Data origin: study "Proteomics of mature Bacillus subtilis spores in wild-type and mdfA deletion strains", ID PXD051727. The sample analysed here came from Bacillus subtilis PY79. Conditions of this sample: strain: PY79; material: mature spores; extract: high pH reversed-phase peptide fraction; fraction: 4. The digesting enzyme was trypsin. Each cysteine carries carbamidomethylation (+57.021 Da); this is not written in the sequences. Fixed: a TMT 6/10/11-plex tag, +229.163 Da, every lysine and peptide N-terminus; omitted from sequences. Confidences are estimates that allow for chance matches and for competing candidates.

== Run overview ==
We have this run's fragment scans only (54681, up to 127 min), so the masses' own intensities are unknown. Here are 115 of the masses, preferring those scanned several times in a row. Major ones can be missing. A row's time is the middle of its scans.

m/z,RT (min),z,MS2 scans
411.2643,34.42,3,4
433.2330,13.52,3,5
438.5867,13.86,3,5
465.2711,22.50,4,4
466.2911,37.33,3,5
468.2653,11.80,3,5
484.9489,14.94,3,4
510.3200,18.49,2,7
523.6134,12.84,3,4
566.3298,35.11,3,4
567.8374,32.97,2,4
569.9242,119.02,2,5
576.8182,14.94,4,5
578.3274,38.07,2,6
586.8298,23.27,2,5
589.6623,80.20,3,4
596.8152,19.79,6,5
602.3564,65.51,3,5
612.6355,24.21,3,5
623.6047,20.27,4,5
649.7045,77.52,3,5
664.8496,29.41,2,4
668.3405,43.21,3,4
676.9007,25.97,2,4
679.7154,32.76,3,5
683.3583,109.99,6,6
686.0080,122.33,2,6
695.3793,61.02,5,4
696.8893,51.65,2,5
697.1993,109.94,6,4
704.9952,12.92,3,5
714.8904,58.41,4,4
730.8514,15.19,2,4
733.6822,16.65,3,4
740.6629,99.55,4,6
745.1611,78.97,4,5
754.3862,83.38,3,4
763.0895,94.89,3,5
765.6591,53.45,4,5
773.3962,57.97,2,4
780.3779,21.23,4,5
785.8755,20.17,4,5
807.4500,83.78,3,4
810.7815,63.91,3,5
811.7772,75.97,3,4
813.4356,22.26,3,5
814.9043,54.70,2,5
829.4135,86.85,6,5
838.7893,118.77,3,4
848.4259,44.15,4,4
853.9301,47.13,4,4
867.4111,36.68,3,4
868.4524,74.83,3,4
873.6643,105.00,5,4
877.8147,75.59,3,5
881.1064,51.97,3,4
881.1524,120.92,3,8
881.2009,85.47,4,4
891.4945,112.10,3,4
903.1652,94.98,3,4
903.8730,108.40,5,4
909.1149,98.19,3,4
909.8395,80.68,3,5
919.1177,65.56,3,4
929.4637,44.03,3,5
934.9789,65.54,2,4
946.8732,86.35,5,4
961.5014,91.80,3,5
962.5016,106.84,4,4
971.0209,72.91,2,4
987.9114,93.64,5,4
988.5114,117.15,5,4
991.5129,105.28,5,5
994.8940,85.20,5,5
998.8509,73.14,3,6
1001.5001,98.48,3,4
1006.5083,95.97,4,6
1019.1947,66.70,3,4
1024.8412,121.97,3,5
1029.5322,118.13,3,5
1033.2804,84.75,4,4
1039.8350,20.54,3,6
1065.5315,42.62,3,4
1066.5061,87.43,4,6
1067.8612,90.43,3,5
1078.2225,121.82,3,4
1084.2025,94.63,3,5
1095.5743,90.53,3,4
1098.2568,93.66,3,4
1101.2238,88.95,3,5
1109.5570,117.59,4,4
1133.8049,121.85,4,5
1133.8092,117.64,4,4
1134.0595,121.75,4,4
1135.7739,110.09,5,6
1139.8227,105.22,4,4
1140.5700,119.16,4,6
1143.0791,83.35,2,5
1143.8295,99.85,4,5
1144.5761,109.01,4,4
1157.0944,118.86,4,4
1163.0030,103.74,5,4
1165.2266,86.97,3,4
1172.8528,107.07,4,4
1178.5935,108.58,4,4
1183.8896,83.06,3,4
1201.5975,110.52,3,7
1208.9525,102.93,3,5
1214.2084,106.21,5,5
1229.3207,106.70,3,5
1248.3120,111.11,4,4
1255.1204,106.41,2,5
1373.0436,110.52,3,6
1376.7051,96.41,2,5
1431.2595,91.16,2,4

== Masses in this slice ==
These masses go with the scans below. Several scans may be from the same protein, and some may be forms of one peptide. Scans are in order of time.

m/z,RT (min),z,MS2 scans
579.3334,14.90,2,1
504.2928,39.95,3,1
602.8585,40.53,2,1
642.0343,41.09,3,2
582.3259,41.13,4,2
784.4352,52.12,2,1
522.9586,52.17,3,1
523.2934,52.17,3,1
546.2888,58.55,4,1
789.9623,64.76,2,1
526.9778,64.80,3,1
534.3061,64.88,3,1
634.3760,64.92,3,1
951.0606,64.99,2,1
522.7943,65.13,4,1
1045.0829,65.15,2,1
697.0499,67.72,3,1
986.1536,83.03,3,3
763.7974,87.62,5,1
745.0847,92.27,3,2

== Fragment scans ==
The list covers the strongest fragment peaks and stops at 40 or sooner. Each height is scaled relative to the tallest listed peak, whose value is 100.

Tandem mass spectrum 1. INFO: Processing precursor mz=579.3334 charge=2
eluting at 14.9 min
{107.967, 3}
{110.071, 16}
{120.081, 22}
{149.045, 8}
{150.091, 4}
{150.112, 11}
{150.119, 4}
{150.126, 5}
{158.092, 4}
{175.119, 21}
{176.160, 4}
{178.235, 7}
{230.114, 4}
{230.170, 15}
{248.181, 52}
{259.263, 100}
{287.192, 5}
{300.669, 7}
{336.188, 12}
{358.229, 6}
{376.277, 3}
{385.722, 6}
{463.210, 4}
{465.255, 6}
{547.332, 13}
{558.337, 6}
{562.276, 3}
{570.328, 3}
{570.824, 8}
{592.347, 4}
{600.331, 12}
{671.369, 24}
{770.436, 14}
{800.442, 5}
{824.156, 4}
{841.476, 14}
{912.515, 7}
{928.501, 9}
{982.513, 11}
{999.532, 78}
Interpreted peaks: y1 +R (175.119); y6 (558.337); y8 +NQ (800.442); b1 +G (287.192); b2 +A (358.229); b4 +NQ (600.331); b5 +A (671.369); b6 +V (770.436); b7 +A (841.476); b8 +A (912.515); y1-NH3 (158.092); p-H2O^2 (570.328); p-NH3^2 (570.824); tag ion (230.170)
Candidates:
1. GANQAVAAAR (prob. 0.99)
Source protein: Ribokinase (rbsK, P36945)

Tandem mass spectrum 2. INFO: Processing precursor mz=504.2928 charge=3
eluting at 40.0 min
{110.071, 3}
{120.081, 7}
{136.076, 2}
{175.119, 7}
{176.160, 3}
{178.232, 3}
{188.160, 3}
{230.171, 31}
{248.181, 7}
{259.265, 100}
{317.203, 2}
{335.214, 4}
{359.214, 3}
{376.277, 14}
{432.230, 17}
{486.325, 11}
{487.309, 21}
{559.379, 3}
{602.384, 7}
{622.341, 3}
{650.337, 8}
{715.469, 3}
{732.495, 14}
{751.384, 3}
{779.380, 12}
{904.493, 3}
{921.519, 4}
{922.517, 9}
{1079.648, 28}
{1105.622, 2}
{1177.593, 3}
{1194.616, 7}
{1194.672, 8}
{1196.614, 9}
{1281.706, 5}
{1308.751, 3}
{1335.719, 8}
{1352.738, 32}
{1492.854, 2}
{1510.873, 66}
Interpreted peaks: y1 +R (175.119); y4 +ISK (732.495); y7 +AFE (1079.648); y8 +N(deam) (1194.672); b1 +S (317.203); b2 +N(deam) (432.230); b4 +AF (650.337); b5 +E (779.380); y3-NH3 (602.384); y4-NH3 (715.469); a4 (622.341); a5 (751.384); p (1510.873); immonium F (120.081); tag ion (230.171)
Candidates:
1. SN(deam)AFEISKR (prob. 0.99)
Source protein: Putative endonuclease MutS2 (mutSB, P94545)

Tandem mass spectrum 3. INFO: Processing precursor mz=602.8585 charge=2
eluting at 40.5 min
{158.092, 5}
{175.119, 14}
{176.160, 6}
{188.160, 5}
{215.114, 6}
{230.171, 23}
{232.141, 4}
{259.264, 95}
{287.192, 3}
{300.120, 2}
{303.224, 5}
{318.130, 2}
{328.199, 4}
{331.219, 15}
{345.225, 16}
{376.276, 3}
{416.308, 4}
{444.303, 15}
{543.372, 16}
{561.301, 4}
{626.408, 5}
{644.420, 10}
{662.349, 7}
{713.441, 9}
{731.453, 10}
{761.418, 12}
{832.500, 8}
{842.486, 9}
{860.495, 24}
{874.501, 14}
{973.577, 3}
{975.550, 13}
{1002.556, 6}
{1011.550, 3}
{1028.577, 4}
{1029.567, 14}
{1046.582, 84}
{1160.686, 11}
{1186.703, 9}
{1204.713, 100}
Interpreted peaks: y1 +R (175.119); y2 +G (232.141); y3 +I (345.225); y5 +SE (561.301); y6 +T (662.349); y7 +V (761.418); y8 +I (874.501); b1 +T (331.219); b2 +I (444.303); b3 +V (543.372); b4 +T (644.420); b5 +S (731.453); b6 +E (860.495); b7 +I (973.577); y1-NH3 (158.092); y2-NH3 (215.114); y3-NH3 (328.199); b4-H2O (626.408); b5-H2O (713.441); b6-H2O (842.486); a1 (303.224); a2 (416.308); a6 (832.500); p (1204.713); internal TSE-H2O (300.120); internal TSE (318.130); tag ion (230.171)
Candidates:
1. TIVTSEIGR (prob. 0.99)
Source protein: Phosphoglucomutase (pgcA, P18159)

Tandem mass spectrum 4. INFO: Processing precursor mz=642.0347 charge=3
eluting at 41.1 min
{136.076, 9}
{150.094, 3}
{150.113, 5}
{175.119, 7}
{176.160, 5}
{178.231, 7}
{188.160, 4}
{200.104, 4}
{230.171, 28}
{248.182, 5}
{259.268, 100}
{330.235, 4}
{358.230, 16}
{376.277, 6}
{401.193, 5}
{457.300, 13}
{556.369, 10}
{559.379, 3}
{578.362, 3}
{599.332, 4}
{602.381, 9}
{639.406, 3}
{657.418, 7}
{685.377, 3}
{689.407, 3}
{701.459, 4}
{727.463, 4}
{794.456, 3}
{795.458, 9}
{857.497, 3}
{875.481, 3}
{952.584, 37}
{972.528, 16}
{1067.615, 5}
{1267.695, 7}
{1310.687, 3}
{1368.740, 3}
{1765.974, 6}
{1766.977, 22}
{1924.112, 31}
Interpreted peaks: y1 +R (175.119); y6 (952.584); y7 +D (1067.615); y9 +AE (1267.695); y10 +T (1368.740); b1 +Q (358.230); b2 +V (457.300); b3 +V (556.369); b4 +T (657.418); b6 +AE (857.497); b7 +D (972.528); y3-NH3 (602.381); y4-NH3 (701.459); b4-H2O (639.406); a1 (330.235); p (1924.112); immonium Y (136.076); tag ion (230.171)
Candidates:
1. QVVTAEDYAVSKR (prob. 0.99)
Source protein: Phosphoglucomutase (pgcA, P18159)

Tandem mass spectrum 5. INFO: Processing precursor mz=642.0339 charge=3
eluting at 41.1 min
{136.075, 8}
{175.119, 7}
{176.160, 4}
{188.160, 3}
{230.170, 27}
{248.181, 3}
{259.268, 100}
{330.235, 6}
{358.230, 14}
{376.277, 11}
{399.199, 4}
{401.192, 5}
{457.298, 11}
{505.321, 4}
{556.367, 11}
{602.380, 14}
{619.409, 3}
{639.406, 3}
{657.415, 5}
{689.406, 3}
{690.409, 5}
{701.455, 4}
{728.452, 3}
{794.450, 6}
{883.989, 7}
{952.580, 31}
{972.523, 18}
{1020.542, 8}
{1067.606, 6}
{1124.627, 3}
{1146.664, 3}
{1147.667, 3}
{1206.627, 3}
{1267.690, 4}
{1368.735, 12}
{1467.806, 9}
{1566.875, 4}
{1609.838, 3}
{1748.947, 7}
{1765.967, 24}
The same precursor as scan 4 and at about the same time. Recurring here: that scan's b3, b4, b7, y1, y6, y7, y9 and y10.
Interpreted peaks: y1 +R (175.119); y3 +SK (619.409); y6 +YAV (952.580); y7 +D (1067.606); y9 +AE (1267.690); y10 +T (1368.735); y11 +V (1467.806); y12 +V (1566.875); b1 +Q (358.230); b2 +V (457.298); b3 +V (556.367); b4 +T (657.415); b5 +A (728.452); b7 +ED (972.523); b9 +YA (1206.627); y3-NH3 (602.380); y4-NH3 (701.455); b4-H2O (639.406); a1 (330.235); immonium Y (136.075); tag ion (230.170)
Candidates:
1. QVVTAEDYAVSKR (prob. 0.99)
Source protein: Phosphoglucomutase (pgcA, P18159)

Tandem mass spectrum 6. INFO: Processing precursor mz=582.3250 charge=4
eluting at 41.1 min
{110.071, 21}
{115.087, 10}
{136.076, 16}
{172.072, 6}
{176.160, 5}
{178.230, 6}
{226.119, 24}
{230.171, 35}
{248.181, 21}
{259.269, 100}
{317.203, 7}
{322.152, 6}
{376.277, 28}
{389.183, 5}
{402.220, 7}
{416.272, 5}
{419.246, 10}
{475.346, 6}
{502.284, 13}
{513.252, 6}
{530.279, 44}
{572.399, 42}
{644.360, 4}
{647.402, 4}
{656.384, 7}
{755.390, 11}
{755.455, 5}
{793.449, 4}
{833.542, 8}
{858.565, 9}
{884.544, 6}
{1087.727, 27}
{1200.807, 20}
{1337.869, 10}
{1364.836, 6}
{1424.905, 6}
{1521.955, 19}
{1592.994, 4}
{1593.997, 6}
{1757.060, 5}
Interpreted peaks: no ion series assigned
Candidates: not identified

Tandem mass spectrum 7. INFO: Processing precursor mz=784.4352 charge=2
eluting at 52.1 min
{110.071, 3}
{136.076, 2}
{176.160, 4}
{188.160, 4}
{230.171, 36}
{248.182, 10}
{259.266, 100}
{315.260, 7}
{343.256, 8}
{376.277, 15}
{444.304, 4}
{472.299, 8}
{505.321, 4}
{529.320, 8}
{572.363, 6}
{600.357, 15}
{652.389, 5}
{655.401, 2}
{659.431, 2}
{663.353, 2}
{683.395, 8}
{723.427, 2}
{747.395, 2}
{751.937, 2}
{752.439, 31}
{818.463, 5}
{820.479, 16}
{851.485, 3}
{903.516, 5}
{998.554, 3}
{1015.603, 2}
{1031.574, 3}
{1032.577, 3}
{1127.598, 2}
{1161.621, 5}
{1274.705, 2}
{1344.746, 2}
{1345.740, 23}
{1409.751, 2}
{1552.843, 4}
Interpreted peaks: y1 +K (376.277); y2 +E (505.321); y3 +F (652.389); y4 +A (723.427); y5 +P (820.479); b1 +L (343.256); b2 +E (472.299); b3 +G (529.320); b4 +A (600.357); b5 +M(ox) (747.395); y6-CH4SO (903.516); y8-CH4SO (1031.574); b5-CH4SO (683.395); b7-CH4SO (851.485); b8-CH4SO (998.554); b9-CH4SO (1127.598); a1 (315.260); a2 (444.304); a4 (572.363); p-CH4SO^2 (751.937); tag ion (230.171); p-CH4SO^2 13C (752.439); y8-CH4SO 13C (1032.577)
Candidates:
1. LEGAM(ox)PAFEK with an M+1 precursor (prob. 0.99)
Source protein: Putative endonuclease MutS2 (mutSB, P94545)

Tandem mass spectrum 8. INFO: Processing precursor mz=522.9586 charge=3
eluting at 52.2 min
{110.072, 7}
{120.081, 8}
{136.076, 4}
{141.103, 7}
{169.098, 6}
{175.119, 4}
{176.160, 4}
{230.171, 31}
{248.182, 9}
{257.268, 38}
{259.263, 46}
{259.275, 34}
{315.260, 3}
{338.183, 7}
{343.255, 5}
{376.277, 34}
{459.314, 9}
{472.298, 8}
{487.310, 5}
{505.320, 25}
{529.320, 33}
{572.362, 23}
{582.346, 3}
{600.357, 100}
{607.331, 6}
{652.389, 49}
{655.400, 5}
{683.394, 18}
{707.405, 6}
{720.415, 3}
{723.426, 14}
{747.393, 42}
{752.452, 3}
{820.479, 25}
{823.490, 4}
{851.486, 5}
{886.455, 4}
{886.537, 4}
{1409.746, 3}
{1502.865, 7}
Interpreted peaks: y1 +K (376.277); y2 +E (505.320); y3 +F (652.389); y4 +A (723.426); y5 +P (820.479); b1 +L (343.255); b2 +E (472.298); b3 +G (529.320); b4 +A (600.357); b5 +M(ox) (747.393); y2-H2O (487.310); b4-H2O (582.346); b5-CH4SO (683.394); b7-CH4SO (851.486); a1 (315.260); a4 (572.362); internal PA-CO (141.103); internal PA (169.098); immonium F (120.081); tag ion (230.171)
Candidates:
1. LEGAM(ox)PAFEK (prob. 0.99)
Source protein: Putative endonuclease MutS2 (mutSB, P94545)

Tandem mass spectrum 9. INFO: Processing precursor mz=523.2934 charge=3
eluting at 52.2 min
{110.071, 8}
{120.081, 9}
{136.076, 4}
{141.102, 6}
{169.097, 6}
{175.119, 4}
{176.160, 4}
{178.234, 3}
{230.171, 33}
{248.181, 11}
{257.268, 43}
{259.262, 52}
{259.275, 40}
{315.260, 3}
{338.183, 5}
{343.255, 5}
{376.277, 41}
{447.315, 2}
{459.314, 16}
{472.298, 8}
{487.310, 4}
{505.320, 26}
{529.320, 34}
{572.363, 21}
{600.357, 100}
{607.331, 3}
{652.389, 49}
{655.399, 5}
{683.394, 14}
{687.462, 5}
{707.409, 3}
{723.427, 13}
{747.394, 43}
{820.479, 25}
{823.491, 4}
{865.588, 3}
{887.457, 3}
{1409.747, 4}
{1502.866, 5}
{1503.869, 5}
Interpreted peaks: y1 +K (376.277); y2 +E (505.320); y3 +F (652.389); y4 +A (723.427); y5 +P (820.479); b1 +L (343.255); b2 +E (472.298); b3 +G (529.320); b4 +A (600.357); b5 +M(ox) (747.394); y2-H2O (487.310); b5-CH4SO (683.394); a1 (315.260); a4 (572.363); internal PA-CO (141.102); internal PA (169.097); immonium F (120.081); tag ion (230.171)
Candidates:
1. LEGAM(ox)PAFEK with an M+1 precursor (prob. 0.99)
Source protein: Putative endonuclease MutS2 (mutSB, P94545)

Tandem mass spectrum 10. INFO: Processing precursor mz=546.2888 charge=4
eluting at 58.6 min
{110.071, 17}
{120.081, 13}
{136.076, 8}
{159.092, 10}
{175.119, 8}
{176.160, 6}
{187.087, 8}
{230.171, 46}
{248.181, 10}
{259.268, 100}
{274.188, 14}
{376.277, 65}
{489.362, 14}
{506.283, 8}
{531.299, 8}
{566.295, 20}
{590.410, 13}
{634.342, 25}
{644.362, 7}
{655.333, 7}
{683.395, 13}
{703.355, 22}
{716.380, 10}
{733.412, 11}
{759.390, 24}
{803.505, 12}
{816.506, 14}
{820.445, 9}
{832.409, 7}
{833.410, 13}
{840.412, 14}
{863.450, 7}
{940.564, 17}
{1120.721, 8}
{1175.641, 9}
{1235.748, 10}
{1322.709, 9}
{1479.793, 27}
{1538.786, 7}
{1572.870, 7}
Interpreted peaks: y1 +R (175.119); y2 +V (274.188); y4 +YE (566.295); y5 +H (703.355); y7 +KD (1175.641); y8 +F (1322.709); y10 +DT (1538.786); b3 +WEV (644.362); b4 +D (759.390); b8 (1479.793); immonium H (110.071); immonium F (120.081); immonium Y (136.076); immonium W (159.092); tag ion (230.171)
Candidates:
1. WEVDTFKDHYEVR (prob. 0.99)
Source protein: Uncharacterized protein YfhP (yfhP, O31583)

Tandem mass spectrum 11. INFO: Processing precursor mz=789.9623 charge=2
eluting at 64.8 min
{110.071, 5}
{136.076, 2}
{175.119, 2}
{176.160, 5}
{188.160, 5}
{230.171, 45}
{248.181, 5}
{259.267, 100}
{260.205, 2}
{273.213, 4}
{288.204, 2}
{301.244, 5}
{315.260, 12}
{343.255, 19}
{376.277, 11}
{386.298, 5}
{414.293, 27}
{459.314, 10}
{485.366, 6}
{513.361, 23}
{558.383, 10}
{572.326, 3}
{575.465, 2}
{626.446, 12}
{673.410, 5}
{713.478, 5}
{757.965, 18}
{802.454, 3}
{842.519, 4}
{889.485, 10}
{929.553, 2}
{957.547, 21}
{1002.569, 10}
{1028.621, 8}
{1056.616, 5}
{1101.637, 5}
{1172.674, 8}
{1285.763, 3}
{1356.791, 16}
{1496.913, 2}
Interpreted peaks: y1 +K (376.277); b1 +L (343.255); b2 +A (414.293); b3 +V (513.361); b4 +L (626.446); b5 +S (713.478); b6 +E (842.519); b7 +D (957.547); b8 +V (1056.616); y2-CH4SO (459.314); y3-CH4SO (558.383); y4-CH4SO (673.410); y5-CH4SO (802.454); y6-CH4SO (889.485); y7-CH4SO (1002.569); y8-CH4SO (1101.637); y9-CH4SO (1172.674); a1 (315.260); a2 (386.298); a3 (485.366); a7 (929.553); a8 (1028.621); p-CH4SO^2 (757.965); tag ion (230.171)
Candidates:
1. LAVLSEDVM(ox)K (prob. 0.99)
Source protein: Phosphoglucomutase (pgcA, P18159)

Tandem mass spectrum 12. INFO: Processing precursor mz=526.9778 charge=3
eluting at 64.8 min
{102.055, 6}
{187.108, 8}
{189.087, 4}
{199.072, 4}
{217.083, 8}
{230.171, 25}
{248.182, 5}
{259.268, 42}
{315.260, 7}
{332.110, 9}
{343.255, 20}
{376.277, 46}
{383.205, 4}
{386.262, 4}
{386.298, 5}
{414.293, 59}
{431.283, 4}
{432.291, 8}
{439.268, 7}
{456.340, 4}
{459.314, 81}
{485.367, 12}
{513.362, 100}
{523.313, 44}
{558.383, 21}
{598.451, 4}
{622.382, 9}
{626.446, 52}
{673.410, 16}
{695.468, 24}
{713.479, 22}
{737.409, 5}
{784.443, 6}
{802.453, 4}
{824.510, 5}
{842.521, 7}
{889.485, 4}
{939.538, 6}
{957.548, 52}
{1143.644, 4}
Same neutral mass as scan 11, in a different charge state and at about the same time. The peaks in common include that scan's b1, b2, b3, b4, b5, b6, b7 and y1.
Interpreted peaks: y1 +K (376.277); y2 +M(ox) (523.313); y3 +V (622.382); y4 +D (737.409); b1 +L (343.255); b2 +A (414.293); b3 +V (513.362); b4 +L (626.446); b5 +S (713.479); b6 +E (842.521); b7 +D (957.548); y2-CH4SO (459.314); y3-CH4SO (558.383); y4-CH4SO (673.410); y5-CH4SO (802.453); y6-CH4SO (889.485); b5-H2O (695.468); b6-H2O (824.510); b7-H2O (939.538); a1 (315.260); a2 (386.298); a3 (485.367); a4 (598.451); internal SE-CO (189.087); internal SE-H2O (199.072); internal SE (217.083); internal SED (332.110); immonium E (102.055); tag ion (230.171)
Candidates:
1. LAVLSEDVM(ox)K (prob. 0.99)
Source protein: Phosphoglucomutase (pgcA, P18159)

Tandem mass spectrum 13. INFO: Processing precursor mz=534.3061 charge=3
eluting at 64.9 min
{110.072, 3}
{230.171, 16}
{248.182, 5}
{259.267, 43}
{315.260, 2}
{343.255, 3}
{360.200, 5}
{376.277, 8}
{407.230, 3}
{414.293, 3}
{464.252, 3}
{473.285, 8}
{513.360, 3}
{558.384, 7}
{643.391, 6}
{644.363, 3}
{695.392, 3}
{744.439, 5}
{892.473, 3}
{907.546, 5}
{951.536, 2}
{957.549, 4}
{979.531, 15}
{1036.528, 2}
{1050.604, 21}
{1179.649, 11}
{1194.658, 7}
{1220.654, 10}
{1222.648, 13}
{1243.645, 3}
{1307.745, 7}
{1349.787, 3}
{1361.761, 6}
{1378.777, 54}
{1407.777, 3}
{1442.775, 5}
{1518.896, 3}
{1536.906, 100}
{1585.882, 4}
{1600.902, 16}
Interpreted peaks: y1 +K (376.277); b1 +L (343.255); b2 +A (414.293); b3 +V (513.360); b7 (979.531); y3-CH4SO (558.384); y4-CH4SO (695.392); y9-CH4SO (1194.658); a1 (315.260); a7 (951.536); p (1600.902); tag ion (230.171)
Candidates:
1. LAVLSEDVM(ox)K plus a sodium ion in place of a proton (+21.982 Da), site not determined (prob. 0.40)
2. other (prob. 0.60)
Source protein: Phosphoglucomutase (pgcA, P18159), if the peptide is right

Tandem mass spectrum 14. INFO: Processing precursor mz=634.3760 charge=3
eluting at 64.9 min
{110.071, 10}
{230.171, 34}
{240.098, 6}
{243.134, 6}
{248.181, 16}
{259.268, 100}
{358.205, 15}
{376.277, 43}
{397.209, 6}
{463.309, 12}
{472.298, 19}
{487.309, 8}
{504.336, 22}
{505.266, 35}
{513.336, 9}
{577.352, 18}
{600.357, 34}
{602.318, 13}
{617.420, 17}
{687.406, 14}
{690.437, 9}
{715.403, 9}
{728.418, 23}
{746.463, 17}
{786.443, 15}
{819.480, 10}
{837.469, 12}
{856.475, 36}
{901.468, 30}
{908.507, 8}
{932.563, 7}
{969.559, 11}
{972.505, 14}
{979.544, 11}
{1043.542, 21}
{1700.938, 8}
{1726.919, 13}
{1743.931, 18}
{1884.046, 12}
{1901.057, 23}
Interpreted peaks: y1 +K (376.277); y2 +S (463.309); y3 +N (577.352); y4 +L (690.437); y5 +E (819.480); y6 +I (932.563); b2 +EL (472.298); b3 +Q (600.357); b4 +Q (728.418); b5 +Q (856.475); b6 +I (969.559); tag ion (230.171)
Candidates:
1. ELQQQIIELNSK (prob. 0.99)
Source protein: Putative endonuclease MutS2 (mutSB, P94545)
Likely interfering peptide: M(ox)QPLADAAIELQK [z=3] - y2 (504.336); b2 (505.266); b3 (602.318); y3 (617.420); b4 (715.403); y4 (746.463); b5 (786.443); b6 (901.468); b7 (972.505); b8 (1043.542)

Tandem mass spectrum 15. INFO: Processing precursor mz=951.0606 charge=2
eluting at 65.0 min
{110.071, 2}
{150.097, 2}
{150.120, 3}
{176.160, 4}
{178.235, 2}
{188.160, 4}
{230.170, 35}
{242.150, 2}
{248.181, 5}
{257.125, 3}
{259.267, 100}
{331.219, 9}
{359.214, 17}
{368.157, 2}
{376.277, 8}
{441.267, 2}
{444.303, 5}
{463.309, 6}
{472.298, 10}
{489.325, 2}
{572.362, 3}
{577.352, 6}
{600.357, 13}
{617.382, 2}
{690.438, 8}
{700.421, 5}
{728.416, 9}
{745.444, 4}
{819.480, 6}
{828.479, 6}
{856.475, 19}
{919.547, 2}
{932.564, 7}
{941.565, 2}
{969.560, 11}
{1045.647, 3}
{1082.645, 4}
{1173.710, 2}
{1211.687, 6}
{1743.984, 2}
Same neutral mass as scan 14, in a different charge state and at about the same time. Shared peaks include that scan's b5, b6, y1, y2, y3, y4, y5 and y6.
Interpreted peaks: y1 +K (376.277); y2 +S (463.309); y3 +N (577.352); y4 +L (690.438); y5 +E (819.480); y6 +I (932.564); y7 +I (1045.647); y8 +Q (1173.710); b1 +E (359.214); b2 +L (472.298); b3 +Q (600.357); b4 +Q (728.416); b5 +Q (856.475); b6 +I (969.560); b7 +I (1082.645); b8 +E (1211.687); a1 (331.219); a2 (444.303); a3 (572.362); a4 (700.421); a5 (828.479); a6 (941.565); internal LQ (242.150); internal QQ (257.125); tag ion (230.170)
Candidates:
1. ELQQQIIELNSK (prob. 0.99)
Source protein: Putative endonuclease MutS2 (mutSB, P94545)

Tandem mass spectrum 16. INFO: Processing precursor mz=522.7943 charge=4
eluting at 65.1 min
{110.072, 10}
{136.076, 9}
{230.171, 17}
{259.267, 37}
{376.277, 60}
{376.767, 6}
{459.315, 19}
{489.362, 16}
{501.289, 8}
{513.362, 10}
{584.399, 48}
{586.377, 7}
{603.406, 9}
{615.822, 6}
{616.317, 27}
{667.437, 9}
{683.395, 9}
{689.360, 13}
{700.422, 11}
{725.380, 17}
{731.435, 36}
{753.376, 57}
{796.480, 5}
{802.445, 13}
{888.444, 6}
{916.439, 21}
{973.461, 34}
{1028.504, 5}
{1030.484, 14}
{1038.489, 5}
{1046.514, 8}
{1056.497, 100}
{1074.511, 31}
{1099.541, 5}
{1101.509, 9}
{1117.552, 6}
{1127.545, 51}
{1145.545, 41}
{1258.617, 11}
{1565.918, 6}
Interpreted peaks: y1 +K (376.277); y2 +L (489.362); y3 +N (603.406); b3 +VGD (501.289); b4 +D (616.317); b5 +H (753.376); b6 +Y (916.439); b7 +G (973.461); b8 +T (1074.511); b9 +A (1145.545); y3-NH3 (586.377); y4-NH3 (700.422); b8-H2O (1056.497); b9-H2O (1127.545); a5 (725.380); a6 (888.444); a8 (1046.514); a9 (1117.552); immonium H (110.072); immonium Y (136.076); tag ion (230.171)
Candidates:
1. VGDDHYGTAILNNLK (prob. 0.99)
Source protein: Ribokinase (rbsK, P36945)

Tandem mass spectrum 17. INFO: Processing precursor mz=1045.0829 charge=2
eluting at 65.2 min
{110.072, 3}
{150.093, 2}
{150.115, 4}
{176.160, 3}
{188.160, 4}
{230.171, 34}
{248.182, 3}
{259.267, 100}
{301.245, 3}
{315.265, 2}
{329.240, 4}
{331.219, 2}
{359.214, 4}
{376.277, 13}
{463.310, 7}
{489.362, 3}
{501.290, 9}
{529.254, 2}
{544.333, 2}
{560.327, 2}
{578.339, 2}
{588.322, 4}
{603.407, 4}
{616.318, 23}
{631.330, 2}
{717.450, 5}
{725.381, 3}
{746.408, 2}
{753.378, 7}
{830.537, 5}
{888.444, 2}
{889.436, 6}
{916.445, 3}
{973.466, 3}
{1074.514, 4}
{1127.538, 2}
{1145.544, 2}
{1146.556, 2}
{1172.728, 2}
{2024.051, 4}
Interpreted peaks: y1 +K (376.277); y2 +L (489.362); y3 +N (603.407); y4 +N (717.450); y5 +L (830.537); y9 (1172.728); b1 +V (329.240); b3 +GD (501.290); b4 +D (616.318); b5 +H (753.378); b6 +Y (916.445); b7 +G (973.466); b8 +T (1074.514); b9 +A (1145.544); b9-H2O (1127.538); a1 (301.245); a4 (588.322); a5 (725.381); a6 (888.444); immonium H (110.072); tag ion (230.171); b9 13C (1146.556)
Candidates:
1. VGDDHYGTAILNNLK with an M+1 precursor (prob. 0.99)
Source protein: Ribokinase (rbsK, P36945)

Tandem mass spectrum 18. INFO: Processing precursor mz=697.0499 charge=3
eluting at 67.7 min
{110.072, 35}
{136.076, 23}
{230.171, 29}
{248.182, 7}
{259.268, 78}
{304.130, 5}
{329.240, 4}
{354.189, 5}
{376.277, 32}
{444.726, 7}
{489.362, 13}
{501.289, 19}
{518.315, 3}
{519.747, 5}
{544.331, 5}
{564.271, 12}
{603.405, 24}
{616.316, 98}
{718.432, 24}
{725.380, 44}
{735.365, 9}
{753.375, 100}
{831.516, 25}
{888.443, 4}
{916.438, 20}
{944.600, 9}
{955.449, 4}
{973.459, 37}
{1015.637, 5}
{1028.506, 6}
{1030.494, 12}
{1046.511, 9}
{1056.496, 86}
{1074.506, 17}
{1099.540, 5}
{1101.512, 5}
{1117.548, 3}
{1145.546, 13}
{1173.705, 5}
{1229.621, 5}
Compared with scan 16, the neutral mass is about 0.98 Da heavier. Shared peaks include scan 16's b5, b6, b7, b8, b9, y1, y2 and y3.
Interpreted peaks: y1 +K (376.277); y2 +L (489.362); y3 +N (603.405); y4 +N(deam) (718.432); y5 +L (831.516); y6 +I (944.600); y7 +A (1015.637); y9 +GT (1173.705); b1 +V (329.240); b3 +GD (501.289); b4 +D (616.316); b5 +H (753.375); b6 +Y (916.438); b7 +G (973.459); b8 +T (1074.506); b9 +A (1145.546); b5-H2O (735.365); b7-H2O (955.449); b8-H2O (1056.496); b9-H2O^2 (564.271); a5 (725.380); a6 (888.443); a8 (1046.511); a9 (1117.548); immonium H (110.072); immonium Y (136.076); tag ion (230.171)
Candidates:
1. VGDDHYGTAILN(deam)NLK (prob. 0.98)
Source protein: Ribokinase (rbsK, P36945)

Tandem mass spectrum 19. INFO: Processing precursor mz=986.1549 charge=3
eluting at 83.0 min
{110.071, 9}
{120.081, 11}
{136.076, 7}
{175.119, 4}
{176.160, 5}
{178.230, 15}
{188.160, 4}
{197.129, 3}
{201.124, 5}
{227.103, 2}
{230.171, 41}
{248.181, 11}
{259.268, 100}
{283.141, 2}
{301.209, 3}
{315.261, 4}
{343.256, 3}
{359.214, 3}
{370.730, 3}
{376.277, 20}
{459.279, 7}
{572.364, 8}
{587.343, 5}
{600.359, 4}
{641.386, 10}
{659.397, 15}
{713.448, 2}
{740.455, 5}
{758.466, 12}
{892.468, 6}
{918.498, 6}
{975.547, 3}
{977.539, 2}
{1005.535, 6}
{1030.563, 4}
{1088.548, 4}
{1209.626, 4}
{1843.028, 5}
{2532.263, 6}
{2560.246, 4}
Interpreted peaks: b1 +A (301.209); b3 +AS (459.279); b4 +L (572.364); b5 +S (659.397); b6 +V (758.466); b7 +C (918.498); b8 +S (1005.535); b10 +FG (1209.626); y2-H2O (201.124); b5-H2O (641.386); b6-H2O (740.455); b23-CH4SO (2560.246); a8 (977.539); immonium F (120.081); tag ion (230.171)
Candidates:
1. AASLSVCSFGAQGGM(ox)PTRNEVEELLS with an M+1 precursor (prob. 0.90)
Source protein: Ribokinase (rbsK, P36945)

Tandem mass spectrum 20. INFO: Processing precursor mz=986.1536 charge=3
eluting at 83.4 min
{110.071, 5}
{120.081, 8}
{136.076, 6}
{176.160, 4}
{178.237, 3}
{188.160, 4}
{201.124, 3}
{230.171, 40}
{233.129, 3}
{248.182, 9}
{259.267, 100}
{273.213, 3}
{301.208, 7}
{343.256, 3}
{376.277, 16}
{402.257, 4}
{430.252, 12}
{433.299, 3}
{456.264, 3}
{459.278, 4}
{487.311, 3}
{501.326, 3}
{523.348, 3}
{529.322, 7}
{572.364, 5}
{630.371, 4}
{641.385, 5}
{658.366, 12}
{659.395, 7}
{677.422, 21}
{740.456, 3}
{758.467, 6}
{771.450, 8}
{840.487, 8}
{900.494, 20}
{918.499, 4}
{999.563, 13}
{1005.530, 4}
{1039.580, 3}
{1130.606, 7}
Interpreted peaks: b1 +A (301.208); b3 +AS (459.278); b4 +L (572.364); b5 +S (659.395); b6 +V (758.467); b7 +C (918.499); b8 +S (1005.530); y2-H2O (201.124); b5-H2O (641.385); b6-H2O (740.456); b7-H2O (900.494); a1 (273.213); immonium F (120.081); tag ion (230.171)
Candidates:
1. AASLSVCSFGAQGGM(ox)PTRNEVEELLS with an M+1 precursor (prob. 0.85)
2. other (prob. 0.15)
Source protein: Ribokinase (rbsK, P36945)

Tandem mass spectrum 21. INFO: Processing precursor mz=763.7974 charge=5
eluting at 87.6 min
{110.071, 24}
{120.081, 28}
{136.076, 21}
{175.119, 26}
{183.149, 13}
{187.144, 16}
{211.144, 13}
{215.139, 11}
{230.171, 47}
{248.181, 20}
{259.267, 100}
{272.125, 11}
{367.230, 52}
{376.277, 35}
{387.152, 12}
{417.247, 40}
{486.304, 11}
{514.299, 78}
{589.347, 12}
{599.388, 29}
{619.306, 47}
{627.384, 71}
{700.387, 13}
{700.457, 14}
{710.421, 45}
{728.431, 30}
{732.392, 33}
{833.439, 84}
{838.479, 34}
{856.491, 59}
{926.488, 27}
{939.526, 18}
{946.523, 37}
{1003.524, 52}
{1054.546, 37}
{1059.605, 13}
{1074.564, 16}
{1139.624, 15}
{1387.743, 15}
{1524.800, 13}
Interpreted peaks: y1 +R (175.119); y3 +LE (417.247); y5 +SD (619.306); y6 +L (732.392); y7 +T (833.439); y8 +I (946.523); y9 +L (1059.605); y12 +AEQ (1387.743); y13 +H (1524.800); b1 +H (367.230); b2 +F (514.299); b3 +I (627.384); b4 +T (728.431); b5 +Q (856.491); b6 +M(ox) (1003.524); b7 +A (1074.564); b4-H2O (710.421); b5-H2O (838.479); b6-CH4SO (939.526); a2 (486.304); a3 (599.388); internal IP-CO (183.149); internal IT-CO (187.144); internal IP (211.144); internal IT (215.139); internal DGV (272.125); internal DGVD (387.152); internal PLIHQ (589.347); immonium H (110.071); immonium F (120.081); tag ion (230.171)
Candidates:
1. HFITQM(ox)AEDGVDIPLIHQHAEQLITLSDLER (prob. 0.99)
Source protein: Putative endonuclease MutS2 (mutSB, P94545)

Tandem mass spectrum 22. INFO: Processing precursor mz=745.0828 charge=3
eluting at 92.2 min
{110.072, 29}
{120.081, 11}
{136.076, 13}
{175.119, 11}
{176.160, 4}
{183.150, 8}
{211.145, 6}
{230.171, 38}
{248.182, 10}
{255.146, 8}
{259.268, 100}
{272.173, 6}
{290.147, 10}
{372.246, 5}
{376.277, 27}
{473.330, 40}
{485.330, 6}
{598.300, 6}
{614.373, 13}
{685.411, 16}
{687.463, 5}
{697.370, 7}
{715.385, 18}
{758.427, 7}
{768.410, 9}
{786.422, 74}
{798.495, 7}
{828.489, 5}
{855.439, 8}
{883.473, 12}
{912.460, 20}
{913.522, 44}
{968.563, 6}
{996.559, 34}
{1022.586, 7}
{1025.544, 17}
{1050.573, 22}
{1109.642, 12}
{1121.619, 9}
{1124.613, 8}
Interpreted peaks: y1 +R (175.119); y2 +P (272.173); y4 +YY (598.300); y5 +V (697.370); y6 +A (768.410); y7 +S (855.439); y8 +G (912.460); y9 +I (1025.544); y10 +V (1124.613); b5 (715.385); b6 +A (786.422); b7 +P (883.473); b8 +I (996.559); b9 +L (1109.642); y2-NH3 (255.146); a6 (758.427); a8 (968.563); immonium Y (136.076); tag ion (230.171)
Candidates:
1. IEGEGAPILVIGSAVYYPR (prob. 0.99)
Source protein: AB hydrolase superfamily protein YclE (yclE, P94407)

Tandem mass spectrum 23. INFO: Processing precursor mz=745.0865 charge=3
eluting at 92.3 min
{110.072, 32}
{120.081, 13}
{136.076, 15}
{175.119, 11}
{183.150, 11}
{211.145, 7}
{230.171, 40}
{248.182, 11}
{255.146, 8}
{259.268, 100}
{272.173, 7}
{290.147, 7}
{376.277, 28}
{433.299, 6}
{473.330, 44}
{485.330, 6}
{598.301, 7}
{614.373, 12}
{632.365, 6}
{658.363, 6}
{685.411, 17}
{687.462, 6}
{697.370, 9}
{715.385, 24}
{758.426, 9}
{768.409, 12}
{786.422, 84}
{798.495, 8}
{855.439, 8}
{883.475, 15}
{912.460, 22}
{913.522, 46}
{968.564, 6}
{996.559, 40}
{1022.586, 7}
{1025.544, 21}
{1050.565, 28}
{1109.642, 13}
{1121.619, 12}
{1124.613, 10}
The same precursor as scan 22 and at about the same time. Recurring here: that scan's y2, y4, y5, y6, y7, y8, y9 and y10.
Interpreted peaks: y1 +R (175.119); y2 +P (272.173); y4 +YY (598.301); y5 +V (697.370); y6 +A (768.409); y7 +S (855.439); y8 +G (912.460); y9 +I (1025.544); y10 +V (1124.613); b4 (658.363); b5 +G (715.385); b6 +A (786.422); b7 +P (883.475); b8 +I (996.559); b9 +L (1109.642); y2-NH3 (255.146); a6 (758.426); a8 (968.564); internal PI-CO (183.150); internal PI (211.145); immonium Y (136.076); tag ion (230.171)
Candidates:
1. IEGEGAPILVIGSAVYYPR (prob. 0.99)
Source protein: AB hydrolase superfamily protein YclE (yclE, P94407)

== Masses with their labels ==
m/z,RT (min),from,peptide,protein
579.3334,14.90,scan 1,GANQAVAAAR,rbsK
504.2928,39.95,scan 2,SN(deam)AFEISKR,mutSB
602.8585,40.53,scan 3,TIVTSEIGR,pgcA
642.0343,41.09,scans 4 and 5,QVVTAEDYAVSKR,pgcA
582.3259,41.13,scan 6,unlabelled,-
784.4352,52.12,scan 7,LEGAM(ox)PAFEK with an M+1 precursor,mutSB
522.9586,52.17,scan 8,LEGAM(ox)PAFEK,mutSB
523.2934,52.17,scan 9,LEGAM(ox)PAFEK with an M+1 precursor,mutSB
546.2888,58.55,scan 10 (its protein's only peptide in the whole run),WEVDTFKDHYEVR,yfhP (rests on one peptide)
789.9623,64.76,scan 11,LAVLSEDVM(ox)K,pgcA
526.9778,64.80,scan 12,LAVLSEDVM(ox)K,pgcA
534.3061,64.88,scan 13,LAVLSEDVM(ox)K with a sodium ion in place of a proton (+21.982 Da) (unlocalised) (only a guess),"pgcA, if the peptide is right"
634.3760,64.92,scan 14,ELQQQIIELNSK,mutSB
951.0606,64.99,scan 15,ELQQQIIELNSK,mutSB
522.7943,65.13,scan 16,VGDDHYGTAILNNLK,rbsK
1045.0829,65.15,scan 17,VGDDHYGTAILNNLK with an M+1 precursor,rbsK
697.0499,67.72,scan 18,VGDDHYGTAILN(deam)NLK,rbsK
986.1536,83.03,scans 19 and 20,AASLSVCSFGAQGGM(ox)PTRNEVEELLS with an M+1 precursor,rbsK
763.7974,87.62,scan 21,HFITQM(ox)AEDGVDIPLIHQHAEQLITLSDLER,mutSB
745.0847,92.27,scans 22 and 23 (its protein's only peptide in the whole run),IEGEGAPILVIGSAVYYPR,yclE (rests on one peptide)

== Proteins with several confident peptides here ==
- Scans 1, 16, 17, 18, 19 and 20: 3 peptides of Ribokinase (rbsK, P36945). These scans cover residues 41-50, 61-75 and 268-293 of its 293 residues.
- Scans 2, 7, 8, 9, 14, 15 and 21: 4 peptides of Putative endonuclease MutS2 (mutSB, P94545). These scans cover residues 104-134, 489-497, 553-564 and 616-625 of its 785 residues.
- Scans 3, 4, 5, 11 and 12: 3 peptides of Phosphoglucomutase (pgcA, P18159). These scans cover residues 355-363, 491-503 and 561-570 of its 581 residues. Scan 13 may belong here too.